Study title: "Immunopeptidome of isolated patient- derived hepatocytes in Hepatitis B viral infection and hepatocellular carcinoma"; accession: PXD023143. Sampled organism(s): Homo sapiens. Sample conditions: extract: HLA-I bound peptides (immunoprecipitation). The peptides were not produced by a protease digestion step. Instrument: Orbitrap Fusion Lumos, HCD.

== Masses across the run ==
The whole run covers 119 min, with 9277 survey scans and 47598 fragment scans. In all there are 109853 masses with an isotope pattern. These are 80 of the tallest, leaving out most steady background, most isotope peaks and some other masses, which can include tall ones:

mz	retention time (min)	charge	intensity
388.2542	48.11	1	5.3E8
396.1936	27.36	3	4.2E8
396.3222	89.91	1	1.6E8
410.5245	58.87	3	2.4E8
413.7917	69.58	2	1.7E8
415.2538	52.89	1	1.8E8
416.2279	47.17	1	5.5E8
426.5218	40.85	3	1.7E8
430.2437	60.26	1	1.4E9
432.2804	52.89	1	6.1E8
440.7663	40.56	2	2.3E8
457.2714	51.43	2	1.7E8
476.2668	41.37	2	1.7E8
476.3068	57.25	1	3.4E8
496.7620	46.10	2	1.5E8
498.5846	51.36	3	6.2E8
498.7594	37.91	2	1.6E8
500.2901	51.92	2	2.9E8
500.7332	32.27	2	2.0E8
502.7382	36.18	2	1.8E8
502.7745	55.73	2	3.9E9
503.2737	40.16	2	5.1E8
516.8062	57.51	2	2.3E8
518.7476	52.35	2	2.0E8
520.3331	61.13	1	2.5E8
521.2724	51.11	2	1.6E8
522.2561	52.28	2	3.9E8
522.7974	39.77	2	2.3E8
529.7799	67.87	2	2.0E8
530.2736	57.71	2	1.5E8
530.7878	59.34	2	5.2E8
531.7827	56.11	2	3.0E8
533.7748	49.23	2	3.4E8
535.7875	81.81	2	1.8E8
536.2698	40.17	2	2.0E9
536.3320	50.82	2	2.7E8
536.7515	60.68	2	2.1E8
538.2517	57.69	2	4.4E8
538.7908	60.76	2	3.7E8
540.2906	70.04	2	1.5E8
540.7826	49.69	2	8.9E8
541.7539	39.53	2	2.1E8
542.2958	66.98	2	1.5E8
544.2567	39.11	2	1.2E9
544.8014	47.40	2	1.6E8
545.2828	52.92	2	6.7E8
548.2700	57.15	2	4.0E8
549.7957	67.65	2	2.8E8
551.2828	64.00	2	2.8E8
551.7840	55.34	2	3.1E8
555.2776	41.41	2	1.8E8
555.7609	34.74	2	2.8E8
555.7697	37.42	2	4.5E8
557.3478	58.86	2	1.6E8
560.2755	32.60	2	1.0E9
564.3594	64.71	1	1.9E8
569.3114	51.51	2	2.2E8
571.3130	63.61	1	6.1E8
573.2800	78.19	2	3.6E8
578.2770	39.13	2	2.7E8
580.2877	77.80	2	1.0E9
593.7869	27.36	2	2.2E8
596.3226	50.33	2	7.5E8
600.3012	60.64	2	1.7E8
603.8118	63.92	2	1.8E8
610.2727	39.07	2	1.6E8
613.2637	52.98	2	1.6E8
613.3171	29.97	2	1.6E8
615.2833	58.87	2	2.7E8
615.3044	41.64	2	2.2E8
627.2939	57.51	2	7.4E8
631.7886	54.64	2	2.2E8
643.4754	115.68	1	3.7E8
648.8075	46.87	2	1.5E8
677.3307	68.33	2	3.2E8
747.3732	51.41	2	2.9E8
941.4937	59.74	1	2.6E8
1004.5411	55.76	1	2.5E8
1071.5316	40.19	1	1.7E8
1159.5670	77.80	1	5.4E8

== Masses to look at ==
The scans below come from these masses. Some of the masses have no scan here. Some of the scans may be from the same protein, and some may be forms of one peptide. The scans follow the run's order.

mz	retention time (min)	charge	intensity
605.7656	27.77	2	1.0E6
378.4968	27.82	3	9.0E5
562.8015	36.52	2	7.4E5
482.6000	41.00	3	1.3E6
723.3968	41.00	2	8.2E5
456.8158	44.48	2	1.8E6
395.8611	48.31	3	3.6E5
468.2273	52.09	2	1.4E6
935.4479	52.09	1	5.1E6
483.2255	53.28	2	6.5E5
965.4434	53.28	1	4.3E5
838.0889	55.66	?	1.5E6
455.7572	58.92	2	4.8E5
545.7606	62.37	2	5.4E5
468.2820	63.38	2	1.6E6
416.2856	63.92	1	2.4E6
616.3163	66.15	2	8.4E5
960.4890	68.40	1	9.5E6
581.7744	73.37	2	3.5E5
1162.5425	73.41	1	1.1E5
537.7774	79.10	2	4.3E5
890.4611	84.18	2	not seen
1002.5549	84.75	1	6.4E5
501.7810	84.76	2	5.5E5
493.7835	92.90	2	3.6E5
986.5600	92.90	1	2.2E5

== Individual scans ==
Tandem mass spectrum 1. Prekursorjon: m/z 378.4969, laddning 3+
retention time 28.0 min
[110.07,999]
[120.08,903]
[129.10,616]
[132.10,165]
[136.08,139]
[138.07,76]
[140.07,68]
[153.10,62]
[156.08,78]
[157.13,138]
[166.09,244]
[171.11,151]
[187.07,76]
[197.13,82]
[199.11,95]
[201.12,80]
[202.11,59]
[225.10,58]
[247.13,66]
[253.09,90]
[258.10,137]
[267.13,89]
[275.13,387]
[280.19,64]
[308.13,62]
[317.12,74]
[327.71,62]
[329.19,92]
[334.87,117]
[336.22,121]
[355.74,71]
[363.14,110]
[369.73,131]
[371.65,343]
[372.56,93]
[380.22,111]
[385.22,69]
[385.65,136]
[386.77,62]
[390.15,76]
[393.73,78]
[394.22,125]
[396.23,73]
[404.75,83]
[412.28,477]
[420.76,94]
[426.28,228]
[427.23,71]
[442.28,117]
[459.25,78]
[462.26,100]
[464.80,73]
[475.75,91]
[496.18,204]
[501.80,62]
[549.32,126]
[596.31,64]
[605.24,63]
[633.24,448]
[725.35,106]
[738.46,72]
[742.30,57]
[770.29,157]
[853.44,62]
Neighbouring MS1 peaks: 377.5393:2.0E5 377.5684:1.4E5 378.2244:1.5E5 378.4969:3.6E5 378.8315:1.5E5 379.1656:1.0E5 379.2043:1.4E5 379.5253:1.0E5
Putative IDs:
1. HHDQDHPTF	99%
Ion assignments: immonium H (110.07), immonium F (120.08), b2(2+) (138.07), y1 (166.09), a2 (247.13), y2 (267.13), b2 (275.13), b5(2+) (317.12), b6(2+) (385.65), b3 (390.15), internal HDQD (496.18), a5 (605.24), b5 (633.24), a6 (742.30), b6 (770.29)

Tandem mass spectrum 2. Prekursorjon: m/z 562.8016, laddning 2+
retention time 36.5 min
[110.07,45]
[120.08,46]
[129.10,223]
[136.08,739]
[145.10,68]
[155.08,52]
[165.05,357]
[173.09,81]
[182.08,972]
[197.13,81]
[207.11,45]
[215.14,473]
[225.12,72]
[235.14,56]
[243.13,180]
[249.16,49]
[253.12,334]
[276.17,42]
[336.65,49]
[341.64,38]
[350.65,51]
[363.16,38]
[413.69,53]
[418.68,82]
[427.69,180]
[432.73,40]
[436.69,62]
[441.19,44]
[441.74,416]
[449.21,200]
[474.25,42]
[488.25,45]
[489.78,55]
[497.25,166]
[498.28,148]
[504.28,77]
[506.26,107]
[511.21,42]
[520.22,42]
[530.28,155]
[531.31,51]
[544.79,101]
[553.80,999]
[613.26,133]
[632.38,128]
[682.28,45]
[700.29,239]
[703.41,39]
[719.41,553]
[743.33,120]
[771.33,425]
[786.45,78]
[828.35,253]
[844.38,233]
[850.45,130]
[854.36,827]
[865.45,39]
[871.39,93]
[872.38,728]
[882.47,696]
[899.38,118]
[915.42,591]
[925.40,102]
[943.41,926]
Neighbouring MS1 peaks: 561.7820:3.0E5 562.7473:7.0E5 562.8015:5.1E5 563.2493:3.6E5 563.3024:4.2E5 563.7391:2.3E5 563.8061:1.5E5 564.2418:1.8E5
Putative IDs:
1. ELYSKRDTL	99%
Ion assignments: immonium Y (136.08), a2 (215.14), b2-H2O (225.12), b2 (243.13), y7-H2O(2+) (432.73), y7(2+) (441.74), b8-H2O(2+) (488.25), b8(2+) (497.25), y8(2+) (498.28), y4 (504.28), precursor-H2O(2+) (553.80), y5 (632.38), y6 (719.41), y7-NH3 (865.45), y7 (882.47)

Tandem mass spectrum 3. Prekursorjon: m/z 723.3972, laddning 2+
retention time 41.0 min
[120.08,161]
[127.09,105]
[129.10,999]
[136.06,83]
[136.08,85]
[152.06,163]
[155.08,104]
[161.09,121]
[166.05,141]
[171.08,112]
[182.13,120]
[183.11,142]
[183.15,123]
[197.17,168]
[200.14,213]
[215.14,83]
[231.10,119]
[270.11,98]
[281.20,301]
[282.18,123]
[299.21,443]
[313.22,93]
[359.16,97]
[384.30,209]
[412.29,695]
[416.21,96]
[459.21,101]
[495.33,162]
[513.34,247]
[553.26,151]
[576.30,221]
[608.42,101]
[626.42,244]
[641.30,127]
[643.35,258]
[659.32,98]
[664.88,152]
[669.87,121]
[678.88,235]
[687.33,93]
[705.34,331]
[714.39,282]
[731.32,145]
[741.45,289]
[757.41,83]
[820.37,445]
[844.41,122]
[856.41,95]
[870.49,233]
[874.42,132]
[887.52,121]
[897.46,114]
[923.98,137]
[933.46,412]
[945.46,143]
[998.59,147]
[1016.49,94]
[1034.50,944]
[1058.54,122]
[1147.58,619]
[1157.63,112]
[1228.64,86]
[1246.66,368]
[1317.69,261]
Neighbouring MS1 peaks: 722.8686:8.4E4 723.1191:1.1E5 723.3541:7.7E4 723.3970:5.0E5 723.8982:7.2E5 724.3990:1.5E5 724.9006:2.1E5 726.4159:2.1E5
Putative IDs:
1. KAVLTIDEKGTEAA	99%
Ion assignments: y2 (161.09), b2-H2O (182.13), b2-NH3 (183.11), b2 (200.14), internal LT (215.14), internal TE (231.10), b3-H2O (281.20), b3-NH3 (282.18), b3 (299.21), internal GTEA (359.16), a4 (384.30), b4 (412.29), internal EKGT (416.21), internal TIDE (459.21), b5-H2O (495.33), b5 (513.34), y6 (576.30), b6-H2O (608.42), b6 (626.42), b12(2+) (643.35), b13-H2O(2+) (669.87), b13(2+) (678.88), y7-H2O (687.33), y7 (705.34), precursor-H2O(2+) (714.39), b7 (741.45), y8 (820.37), b8 (870.49), y9 (933.46), b9 (998.59), y10-H2O (1016.49), y10 (1034.50), y11 (1147.58), y12-H2O (1228.64), y12 (1246.66), y13 (1317.69)

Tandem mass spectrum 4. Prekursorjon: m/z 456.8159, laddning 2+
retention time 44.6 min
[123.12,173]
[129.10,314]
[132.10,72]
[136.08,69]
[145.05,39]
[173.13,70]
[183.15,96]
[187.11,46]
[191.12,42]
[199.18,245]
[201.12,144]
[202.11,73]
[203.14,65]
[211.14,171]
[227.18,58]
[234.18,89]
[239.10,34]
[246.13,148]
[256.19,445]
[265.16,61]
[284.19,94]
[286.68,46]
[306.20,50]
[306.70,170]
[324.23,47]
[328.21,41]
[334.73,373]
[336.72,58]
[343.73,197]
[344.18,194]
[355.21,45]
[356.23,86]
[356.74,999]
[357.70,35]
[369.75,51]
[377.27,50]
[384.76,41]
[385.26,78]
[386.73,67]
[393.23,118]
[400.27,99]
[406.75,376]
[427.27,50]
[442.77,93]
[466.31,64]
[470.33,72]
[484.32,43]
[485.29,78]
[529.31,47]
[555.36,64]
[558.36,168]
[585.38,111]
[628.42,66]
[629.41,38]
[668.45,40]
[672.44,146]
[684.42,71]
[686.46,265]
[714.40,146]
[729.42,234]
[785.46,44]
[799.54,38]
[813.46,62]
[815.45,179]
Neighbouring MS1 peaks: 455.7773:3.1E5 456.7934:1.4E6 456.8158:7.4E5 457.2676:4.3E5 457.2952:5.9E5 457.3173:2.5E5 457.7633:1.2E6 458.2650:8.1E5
Putative IDs:
1. LLKGKQLL	30%
2. LLKNKALL	25%
3. LLKGAKVAL	10%
4. ILKQKGLL	5%
Ion assignments, assuming the first: y1 (132.10), a2 (199.18), b2 (227.18), b6(2+) (334.73), y6(2+) (343.73), y7(2+) (400.27), y5 (558.36), b6 (668.45), y6 (686.46), y7 (799.54)

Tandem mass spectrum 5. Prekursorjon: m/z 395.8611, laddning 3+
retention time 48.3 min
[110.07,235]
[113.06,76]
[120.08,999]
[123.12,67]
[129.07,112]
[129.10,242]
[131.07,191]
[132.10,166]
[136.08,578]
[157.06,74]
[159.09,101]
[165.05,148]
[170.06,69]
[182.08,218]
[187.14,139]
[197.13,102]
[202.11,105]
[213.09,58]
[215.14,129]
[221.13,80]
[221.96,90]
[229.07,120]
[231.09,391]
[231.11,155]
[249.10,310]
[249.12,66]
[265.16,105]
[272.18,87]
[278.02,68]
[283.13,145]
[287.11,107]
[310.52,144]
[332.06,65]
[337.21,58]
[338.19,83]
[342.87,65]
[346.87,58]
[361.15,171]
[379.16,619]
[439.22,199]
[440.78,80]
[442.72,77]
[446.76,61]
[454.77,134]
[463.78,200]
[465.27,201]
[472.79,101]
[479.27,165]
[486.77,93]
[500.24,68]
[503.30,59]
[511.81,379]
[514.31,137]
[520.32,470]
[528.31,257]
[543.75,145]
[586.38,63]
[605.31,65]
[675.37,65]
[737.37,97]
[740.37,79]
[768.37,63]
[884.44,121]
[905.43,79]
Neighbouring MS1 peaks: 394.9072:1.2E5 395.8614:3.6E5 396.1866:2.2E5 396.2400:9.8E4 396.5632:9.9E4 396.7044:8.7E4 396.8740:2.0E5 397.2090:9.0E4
Putative IDs:
1. VSDFVRYHY	99%
Ion assignments: immonium H (110.07), immonium F (120.08), immonium Y (136.08), y1 (182.08), y6(2+) (442.72), y7(2+) (500.24), y8(2+) (543.75), y5 (737.37), y6 (884.44)

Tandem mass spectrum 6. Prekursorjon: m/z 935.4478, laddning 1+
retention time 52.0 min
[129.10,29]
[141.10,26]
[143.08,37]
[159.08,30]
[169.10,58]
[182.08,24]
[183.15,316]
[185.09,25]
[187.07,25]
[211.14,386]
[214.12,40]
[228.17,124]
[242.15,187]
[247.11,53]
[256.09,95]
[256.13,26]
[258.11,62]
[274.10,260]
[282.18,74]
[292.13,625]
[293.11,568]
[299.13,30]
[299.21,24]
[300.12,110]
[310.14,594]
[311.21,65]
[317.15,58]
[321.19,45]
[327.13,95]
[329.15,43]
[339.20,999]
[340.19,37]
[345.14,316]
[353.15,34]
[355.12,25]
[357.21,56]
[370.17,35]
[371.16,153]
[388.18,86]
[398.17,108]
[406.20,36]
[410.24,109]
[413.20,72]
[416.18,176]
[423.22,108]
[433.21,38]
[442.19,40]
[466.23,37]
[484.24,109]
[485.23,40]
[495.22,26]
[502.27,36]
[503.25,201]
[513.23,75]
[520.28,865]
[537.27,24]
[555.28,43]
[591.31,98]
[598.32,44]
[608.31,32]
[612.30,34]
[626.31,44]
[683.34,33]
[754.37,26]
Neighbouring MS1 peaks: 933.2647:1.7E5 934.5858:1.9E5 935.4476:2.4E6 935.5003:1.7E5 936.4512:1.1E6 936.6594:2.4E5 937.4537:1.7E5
Putative IDs:
1. ASDAAPLQY	99%
Ion assignments: b2 (159.08), y1 (182.08), internal DAA (258.11), b3 (274.10), internal APL (282.18), y2-H2O (292.13), y2 (310.14), a4 (317.15), b4-H2O (327.13), internal PLQ (339.20), b4 (345.14), a5 (388.18), b5-H2O (398.17), internal APLQ (410.24), b5 (416.18), y3 (423.22), a6 (485.23), b6-H2O (495.22), y4-H2O (502.27), y4-NH3 (503.25), b6 (513.23), y4 (520.28), y5 (591.31), a7 (598.32), b7-H2O (608.31), b7 (626.31), b8 (754.37)

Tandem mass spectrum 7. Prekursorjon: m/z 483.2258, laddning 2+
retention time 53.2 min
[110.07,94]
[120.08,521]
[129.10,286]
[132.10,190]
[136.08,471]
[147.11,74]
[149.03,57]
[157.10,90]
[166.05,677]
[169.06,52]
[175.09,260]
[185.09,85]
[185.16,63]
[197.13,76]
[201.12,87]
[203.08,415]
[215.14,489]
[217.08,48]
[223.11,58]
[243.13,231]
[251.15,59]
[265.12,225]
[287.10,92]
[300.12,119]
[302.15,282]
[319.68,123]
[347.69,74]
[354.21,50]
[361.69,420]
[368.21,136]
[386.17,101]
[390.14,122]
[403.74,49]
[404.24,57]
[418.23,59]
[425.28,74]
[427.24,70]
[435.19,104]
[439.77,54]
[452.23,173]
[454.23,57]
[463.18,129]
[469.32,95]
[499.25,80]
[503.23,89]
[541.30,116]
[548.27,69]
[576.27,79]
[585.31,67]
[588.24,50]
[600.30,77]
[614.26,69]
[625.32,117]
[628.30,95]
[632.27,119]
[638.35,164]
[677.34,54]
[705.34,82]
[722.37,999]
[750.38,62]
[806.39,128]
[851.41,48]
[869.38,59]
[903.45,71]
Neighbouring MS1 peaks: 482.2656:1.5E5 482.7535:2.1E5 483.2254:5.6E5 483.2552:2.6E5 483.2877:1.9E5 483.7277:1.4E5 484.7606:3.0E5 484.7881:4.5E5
Putative IDs:
1. MAVIDGNVM(ox)	99%
Ion assignments: y1 (166.05), a2 (175.09), y2-CH4SO (201.12), b2 (203.08), y2 (265.12), b3 (302.15), y6-CH4SO (600.30)

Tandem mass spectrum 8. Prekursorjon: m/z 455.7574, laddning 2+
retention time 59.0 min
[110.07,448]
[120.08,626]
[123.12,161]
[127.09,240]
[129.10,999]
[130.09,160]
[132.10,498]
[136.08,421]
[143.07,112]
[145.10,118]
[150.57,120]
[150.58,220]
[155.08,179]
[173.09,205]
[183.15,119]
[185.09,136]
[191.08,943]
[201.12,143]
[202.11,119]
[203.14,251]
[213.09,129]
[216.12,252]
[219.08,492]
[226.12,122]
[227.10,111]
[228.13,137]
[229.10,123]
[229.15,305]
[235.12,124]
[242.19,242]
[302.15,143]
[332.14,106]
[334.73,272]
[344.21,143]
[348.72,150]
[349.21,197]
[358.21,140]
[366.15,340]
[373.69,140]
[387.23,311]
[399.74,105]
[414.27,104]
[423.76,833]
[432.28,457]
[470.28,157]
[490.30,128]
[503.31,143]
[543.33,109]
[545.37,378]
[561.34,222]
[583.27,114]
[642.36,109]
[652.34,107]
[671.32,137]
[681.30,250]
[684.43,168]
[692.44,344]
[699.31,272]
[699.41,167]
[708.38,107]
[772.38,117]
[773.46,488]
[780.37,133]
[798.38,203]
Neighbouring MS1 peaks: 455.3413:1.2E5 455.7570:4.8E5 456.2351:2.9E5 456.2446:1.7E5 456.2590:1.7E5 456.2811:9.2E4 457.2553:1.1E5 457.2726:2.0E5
Putative IDs:
1. M(ox)AFLKTAL	99%
Ion assignments: immonium F (120.08), y1 (132.10), b2-CH4SO (155.08), a2 (191.08), y2 (203.14), b2 (219.08), b3-CH4SO (302.15), b3 (366.15), y4-H2O (414.27), precursor-CH4SO(2+) (423.76), y4 (432.28), internal FLKT (490.30), b5-CH4SO (543.33), y5 (545.37), y6 (692.44), b6 (708.38)

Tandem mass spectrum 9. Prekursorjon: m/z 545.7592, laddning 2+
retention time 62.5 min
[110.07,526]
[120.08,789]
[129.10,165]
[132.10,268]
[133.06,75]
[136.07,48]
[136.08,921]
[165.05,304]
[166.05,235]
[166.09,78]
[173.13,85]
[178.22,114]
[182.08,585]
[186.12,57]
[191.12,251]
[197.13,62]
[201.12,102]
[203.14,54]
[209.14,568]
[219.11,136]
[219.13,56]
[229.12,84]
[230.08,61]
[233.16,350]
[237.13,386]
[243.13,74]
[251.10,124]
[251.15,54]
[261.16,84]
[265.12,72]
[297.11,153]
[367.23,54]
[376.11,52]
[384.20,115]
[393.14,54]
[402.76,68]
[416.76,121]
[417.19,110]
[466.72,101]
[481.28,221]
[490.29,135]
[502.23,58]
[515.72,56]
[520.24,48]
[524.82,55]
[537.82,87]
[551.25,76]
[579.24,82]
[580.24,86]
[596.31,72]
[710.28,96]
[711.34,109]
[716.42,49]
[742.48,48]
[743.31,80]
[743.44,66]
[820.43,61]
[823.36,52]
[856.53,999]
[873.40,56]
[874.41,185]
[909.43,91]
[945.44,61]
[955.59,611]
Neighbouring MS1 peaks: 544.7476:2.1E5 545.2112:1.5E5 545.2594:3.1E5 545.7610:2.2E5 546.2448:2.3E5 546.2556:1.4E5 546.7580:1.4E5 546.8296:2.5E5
Putative IDs: unknown

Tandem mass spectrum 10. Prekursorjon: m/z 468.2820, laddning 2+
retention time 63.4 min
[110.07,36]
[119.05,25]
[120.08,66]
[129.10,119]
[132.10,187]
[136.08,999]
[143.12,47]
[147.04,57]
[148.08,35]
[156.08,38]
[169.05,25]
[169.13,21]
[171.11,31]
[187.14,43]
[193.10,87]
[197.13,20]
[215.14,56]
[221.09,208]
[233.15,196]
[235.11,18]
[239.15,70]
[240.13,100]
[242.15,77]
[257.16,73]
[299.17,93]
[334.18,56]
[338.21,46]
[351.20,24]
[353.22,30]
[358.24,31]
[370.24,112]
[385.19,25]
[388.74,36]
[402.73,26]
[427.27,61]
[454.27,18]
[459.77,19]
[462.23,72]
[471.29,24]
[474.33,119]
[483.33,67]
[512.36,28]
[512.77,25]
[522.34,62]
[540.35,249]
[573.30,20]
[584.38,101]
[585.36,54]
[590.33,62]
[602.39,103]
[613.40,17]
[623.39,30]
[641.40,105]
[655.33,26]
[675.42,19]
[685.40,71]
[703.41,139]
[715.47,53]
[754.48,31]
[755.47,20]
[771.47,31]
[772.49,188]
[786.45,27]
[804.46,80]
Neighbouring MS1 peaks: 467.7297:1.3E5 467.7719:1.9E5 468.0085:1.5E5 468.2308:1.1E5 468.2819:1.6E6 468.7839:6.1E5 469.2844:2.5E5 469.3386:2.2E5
Putative IDs:
1. YGLQKITL	99%
Ion assignments: y1 (132.10), immonium Y (136.08), internal GL-CO (143.12), internal GL (171.11), a2 (193.10), y2-H2O (215.14), b2 (221.09), y2 (233.15), internal LQ (242.15), internal QK (257.16), internal GLQ (299.17), b3 (334.18), y6(2+) (358.24), internal LQK (370.24), b7(2+) (402.73), internal GLQK (427.27), precursor-NH3(2+) (459.77), b4 (462.23), internal QKIT (471.29), y4 (474.33), internal LQKI (483.33), b5-NH3 (573.30), y5-H2O (584.38), y5-NH3 (585.36), b5 (590.33), y5 (602.39), a6 (675.42), b6-H2O (685.40), b6 (703.41), y6 (715.47), y7-H2O (754.48), y7 (772.49), b7-H2O (786.45), b7 (804.46)

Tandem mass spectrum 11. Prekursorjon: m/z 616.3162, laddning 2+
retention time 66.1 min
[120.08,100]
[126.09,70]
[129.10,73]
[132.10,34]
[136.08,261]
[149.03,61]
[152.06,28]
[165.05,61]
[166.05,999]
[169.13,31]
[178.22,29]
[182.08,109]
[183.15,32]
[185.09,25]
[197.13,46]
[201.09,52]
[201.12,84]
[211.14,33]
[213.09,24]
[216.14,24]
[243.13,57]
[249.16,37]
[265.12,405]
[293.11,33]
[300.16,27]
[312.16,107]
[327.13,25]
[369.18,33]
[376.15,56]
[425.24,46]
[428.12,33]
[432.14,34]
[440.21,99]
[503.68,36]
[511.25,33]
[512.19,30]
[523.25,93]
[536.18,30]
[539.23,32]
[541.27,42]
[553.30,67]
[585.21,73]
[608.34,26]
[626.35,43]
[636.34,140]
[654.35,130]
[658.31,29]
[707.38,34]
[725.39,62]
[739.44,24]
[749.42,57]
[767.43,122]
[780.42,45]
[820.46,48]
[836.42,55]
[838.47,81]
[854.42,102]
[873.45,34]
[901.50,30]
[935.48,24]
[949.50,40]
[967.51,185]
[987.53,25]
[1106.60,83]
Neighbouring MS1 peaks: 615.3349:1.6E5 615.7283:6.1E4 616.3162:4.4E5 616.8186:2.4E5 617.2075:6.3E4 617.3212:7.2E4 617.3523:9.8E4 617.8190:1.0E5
Putative IDs:
1. LPVDGATLAEVM(ox)	99%
Ion assignments: y1 (166.05), internal PV-CO (169.13), a2 (183.15), internal PV (197.13), internal AE (201.09), y2-CH4SO (201.12), b2 (211.14), y2 (265.12), internal AEV (300.16), internal PVD (312.16), internal PVDG (369.18), y3-H2O (376.15), b4 (425.24), internal PVDGA (440.21), internal PVDGAT (541.27), b6 (553.30), a7 (626.35), b7-H2O (636.34), b7 (654.35), a8 (739.44), b8-H2O (749.42), b8 (767.43), b9-H2O (820.46), b9 (838.47), b10-H2O (949.50), b10 (967.51)

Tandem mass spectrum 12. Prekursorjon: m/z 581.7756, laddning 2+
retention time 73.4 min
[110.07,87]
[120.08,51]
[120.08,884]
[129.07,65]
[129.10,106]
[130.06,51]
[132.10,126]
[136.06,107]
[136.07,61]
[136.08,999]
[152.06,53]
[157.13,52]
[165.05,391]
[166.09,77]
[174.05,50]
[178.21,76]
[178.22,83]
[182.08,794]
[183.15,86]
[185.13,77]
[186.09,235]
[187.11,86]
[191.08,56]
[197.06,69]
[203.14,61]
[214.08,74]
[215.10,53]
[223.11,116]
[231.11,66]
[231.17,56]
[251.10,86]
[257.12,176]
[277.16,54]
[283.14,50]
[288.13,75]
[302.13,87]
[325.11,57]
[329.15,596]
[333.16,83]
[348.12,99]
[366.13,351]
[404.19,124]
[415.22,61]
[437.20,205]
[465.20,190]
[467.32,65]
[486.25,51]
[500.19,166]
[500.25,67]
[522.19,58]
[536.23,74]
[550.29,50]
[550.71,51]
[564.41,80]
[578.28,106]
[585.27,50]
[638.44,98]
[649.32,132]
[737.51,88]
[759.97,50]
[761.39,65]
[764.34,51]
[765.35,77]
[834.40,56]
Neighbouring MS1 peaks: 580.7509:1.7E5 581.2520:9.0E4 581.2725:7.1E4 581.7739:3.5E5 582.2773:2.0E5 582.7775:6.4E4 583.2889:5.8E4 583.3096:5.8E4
Putative IDs:
1. YSDVIAGQFY	99%
Ion assignments: immonium F (120.08), internal AG (129.07), immonium Y (136.08), internal IA-CO (157.13), y1 (182.08), internal IA (185.13), internal GQ (186.09), internal DV-CO (187.11), internal DV (215.10), a2 (223.11), b2 (251.10), internal AGQ (257.12), internal SDV (302.13), y2 (329.15), internal GQF (333.16), b3-H2O (348.12), b3 (366.13), internal AGQF (404.19), internal SDVI (415.22), a4 (437.20), b4 (465.20), a5 (550.29), b5 (578.28), y5 (585.27), b6 (649.32), b8 (834.40)

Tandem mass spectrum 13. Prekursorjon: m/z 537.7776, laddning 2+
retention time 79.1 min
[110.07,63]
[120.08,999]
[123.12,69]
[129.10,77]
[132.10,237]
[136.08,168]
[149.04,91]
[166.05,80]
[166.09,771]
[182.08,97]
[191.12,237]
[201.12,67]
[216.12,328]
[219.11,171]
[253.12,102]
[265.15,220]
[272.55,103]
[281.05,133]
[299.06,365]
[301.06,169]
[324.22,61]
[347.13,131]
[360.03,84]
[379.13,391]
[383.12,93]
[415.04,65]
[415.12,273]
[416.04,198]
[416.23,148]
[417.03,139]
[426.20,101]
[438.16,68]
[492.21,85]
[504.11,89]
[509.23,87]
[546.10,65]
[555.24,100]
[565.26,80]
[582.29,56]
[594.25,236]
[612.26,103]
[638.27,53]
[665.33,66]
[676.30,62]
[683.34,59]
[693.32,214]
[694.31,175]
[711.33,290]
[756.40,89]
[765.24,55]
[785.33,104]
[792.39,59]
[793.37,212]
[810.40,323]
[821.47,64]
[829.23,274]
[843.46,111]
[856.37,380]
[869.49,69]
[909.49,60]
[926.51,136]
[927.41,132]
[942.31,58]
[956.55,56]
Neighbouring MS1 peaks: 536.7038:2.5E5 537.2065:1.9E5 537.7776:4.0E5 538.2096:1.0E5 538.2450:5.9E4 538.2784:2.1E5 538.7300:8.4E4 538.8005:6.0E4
Putative IDs:
1. EPDNVGVVVF	99%
Ion assignments: immonium F (120.08), y1 (166.09), y2 (265.15), internal PDNV (426.20), b4-H2O (438.16), b5 (555.24), internal PDNVGV (582.29), b6-H2O (594.25), b6 (612.26), a7 (683.34), b7-H2O (693.32), b7-NH3 (694.31), b7 (711.33), b8-H2O (792.39), b8-NH3 (793.37), b8 (810.40)
Another precursor seems to contribute: FGLARIYSF/2 at m/z 537.29, with y2 (253.12), y6 (756.40), b7 (821.47), y7 (869.49), y8 (926.51)

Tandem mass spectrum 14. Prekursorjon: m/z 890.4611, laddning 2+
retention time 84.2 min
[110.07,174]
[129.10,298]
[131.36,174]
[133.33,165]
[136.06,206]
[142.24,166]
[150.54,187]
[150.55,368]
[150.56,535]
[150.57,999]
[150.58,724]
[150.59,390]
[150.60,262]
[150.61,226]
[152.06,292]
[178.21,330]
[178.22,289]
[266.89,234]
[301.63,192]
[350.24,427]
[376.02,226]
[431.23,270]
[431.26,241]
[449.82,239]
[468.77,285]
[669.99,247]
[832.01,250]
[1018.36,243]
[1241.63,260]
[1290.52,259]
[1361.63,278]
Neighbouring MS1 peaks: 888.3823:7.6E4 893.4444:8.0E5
Putative IDs: none found

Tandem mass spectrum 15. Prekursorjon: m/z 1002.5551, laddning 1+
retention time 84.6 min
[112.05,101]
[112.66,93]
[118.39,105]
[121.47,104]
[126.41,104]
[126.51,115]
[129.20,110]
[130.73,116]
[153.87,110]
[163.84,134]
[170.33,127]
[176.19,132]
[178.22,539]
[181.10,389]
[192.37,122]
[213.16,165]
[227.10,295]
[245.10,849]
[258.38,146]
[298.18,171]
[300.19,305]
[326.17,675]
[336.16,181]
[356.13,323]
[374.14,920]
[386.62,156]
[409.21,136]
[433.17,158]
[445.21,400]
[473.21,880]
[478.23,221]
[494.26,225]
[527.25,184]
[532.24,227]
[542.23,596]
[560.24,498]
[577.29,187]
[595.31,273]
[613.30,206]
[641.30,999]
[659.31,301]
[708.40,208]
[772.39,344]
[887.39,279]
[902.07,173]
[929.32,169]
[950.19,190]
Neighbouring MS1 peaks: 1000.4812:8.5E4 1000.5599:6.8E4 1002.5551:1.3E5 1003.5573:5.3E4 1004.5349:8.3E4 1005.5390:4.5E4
Putative IDs:
1. M(ox)PEVSVLVL	99%
Ion assignments: b2-CH4SO (181.10), y2-H2O (213.16), internal PE (227.10), b2 (245.10), internal SVL (300.19), internal PEV (326.17), b3 (374.14), b4-CH4SO (409.21), a4 (445.21), b4 (473.21), a5 (532.24), b5-H2O (542.23), b5 (560.24), b6-CH4SO (595.31), b6-H2O (641.30), b6 (659.31), b7-CH4SO (708.40), b7 (772.39)

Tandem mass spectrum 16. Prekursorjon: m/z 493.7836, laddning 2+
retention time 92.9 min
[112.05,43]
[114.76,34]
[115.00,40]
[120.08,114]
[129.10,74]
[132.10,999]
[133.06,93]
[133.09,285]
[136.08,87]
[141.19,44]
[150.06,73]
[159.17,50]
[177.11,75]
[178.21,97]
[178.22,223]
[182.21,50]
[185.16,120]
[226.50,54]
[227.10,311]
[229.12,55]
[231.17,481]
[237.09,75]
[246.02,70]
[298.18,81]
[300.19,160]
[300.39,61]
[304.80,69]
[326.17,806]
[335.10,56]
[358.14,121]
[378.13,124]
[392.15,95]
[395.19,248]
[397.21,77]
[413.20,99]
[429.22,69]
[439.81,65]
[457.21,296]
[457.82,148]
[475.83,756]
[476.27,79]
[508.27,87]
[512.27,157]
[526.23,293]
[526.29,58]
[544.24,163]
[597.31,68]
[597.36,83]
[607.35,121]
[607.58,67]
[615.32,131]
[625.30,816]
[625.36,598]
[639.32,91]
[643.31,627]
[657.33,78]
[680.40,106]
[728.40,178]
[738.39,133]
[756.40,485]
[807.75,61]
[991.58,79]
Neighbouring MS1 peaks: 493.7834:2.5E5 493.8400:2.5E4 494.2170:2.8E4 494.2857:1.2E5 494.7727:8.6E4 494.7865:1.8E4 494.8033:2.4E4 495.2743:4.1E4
Against scan 15, the neutral mass is about 16.00 Da lighter. Shifted by that mass: that scan's b3 to 358.14, b4 to 457.21, b5 to 544.24, b6 to 643.31, b7 to 756.40.
Putative IDs:
1. MPEVSVLVL	99%
Ion assignments: y1 (132.10), y2 (231.17), internal SVL (300.19), internal PEV (326.17), b3 (358.14), internal PEVS (413.20), a4 (429.22), b4 (457.21), internal PEVSV (512.27), b5-H2O (526.23), b5 (544.24), a6 (615.32), b6-H2O (625.30), internal PEVSVL (625.36), b6 (643.31), a7 (728.40), b7-H2O (738.39), b7 (756.40)

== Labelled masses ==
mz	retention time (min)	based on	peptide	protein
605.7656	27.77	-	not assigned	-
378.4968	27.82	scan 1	HHDQDHPTF	SERPINA1
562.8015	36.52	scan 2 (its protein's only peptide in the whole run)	ELYSKRDTL	ETNPPL (rests on one peptide)
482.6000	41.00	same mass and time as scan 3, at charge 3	KAVLTIDEKGTEAA	SERPINA1
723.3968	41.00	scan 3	KAVLTIDEKGTEAA	SERPINA1
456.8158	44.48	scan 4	LLKGKQLL (only a guess)	-
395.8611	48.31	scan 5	VSDFVRYHY	FKBP9
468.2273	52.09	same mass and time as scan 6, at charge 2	ASDAAPLQY	ATP5F1A
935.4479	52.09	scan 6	ASDAAPLQY	ATP5F1A
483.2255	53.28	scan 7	MAVIDGNVM(ox)	CLUH
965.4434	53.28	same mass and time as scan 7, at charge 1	MAVIDGNVM(ox)	CLUH
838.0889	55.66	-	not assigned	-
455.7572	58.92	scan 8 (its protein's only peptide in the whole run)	M(ox)AFLKTAL	METTL5 (rests on one peptide)
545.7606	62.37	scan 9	not assigned	-
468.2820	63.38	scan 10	YGLQKITL	CLUH
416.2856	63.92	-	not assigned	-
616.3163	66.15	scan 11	LPVDGATLAEVM(ox)	CLUH
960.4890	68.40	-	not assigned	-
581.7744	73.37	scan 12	YSDVIAGQFY	SMPDL3A
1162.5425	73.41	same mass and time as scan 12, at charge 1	YSDVIAGQFY	SMPDL3A
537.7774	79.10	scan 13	EPDNVGVVVF	ATP5F1A
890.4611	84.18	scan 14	not assigned	-
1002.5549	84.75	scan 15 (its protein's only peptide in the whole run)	M(ox)PEVSVLVL	CUL7 (rests on one peptide)
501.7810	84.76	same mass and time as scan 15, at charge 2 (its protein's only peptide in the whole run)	M(ox)PEVSVLVL	CUL7 (rests on one peptide)
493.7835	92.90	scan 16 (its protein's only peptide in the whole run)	MPEVSVLVL	CUL7 (rests on one peptide)
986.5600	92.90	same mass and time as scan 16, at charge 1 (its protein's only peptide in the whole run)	MPEVSVLVL	CUL7 (rests on one peptide)

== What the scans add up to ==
- Scans 1 and 3: 2 peptides of Alpha-1-antitrypsin (SERPINA1, P01009). These scans cover residues 39-47 and 359-372 of its 418 residues.
- Scans 6 and 13: 2 peptides of ATP synthase F(1) complex subunit alpha, mitochondrial (ATP5F1A, P25705). These scans cover residues 110-119 and 279-287 of its 553 residues.
- Scans 7, 10 and 11: 3 peptides of Clustered mitochondria protein homolog (CLUH, O75153). These scans cover residues 398-406, 768-779 and 922-929 of its 1309 residues.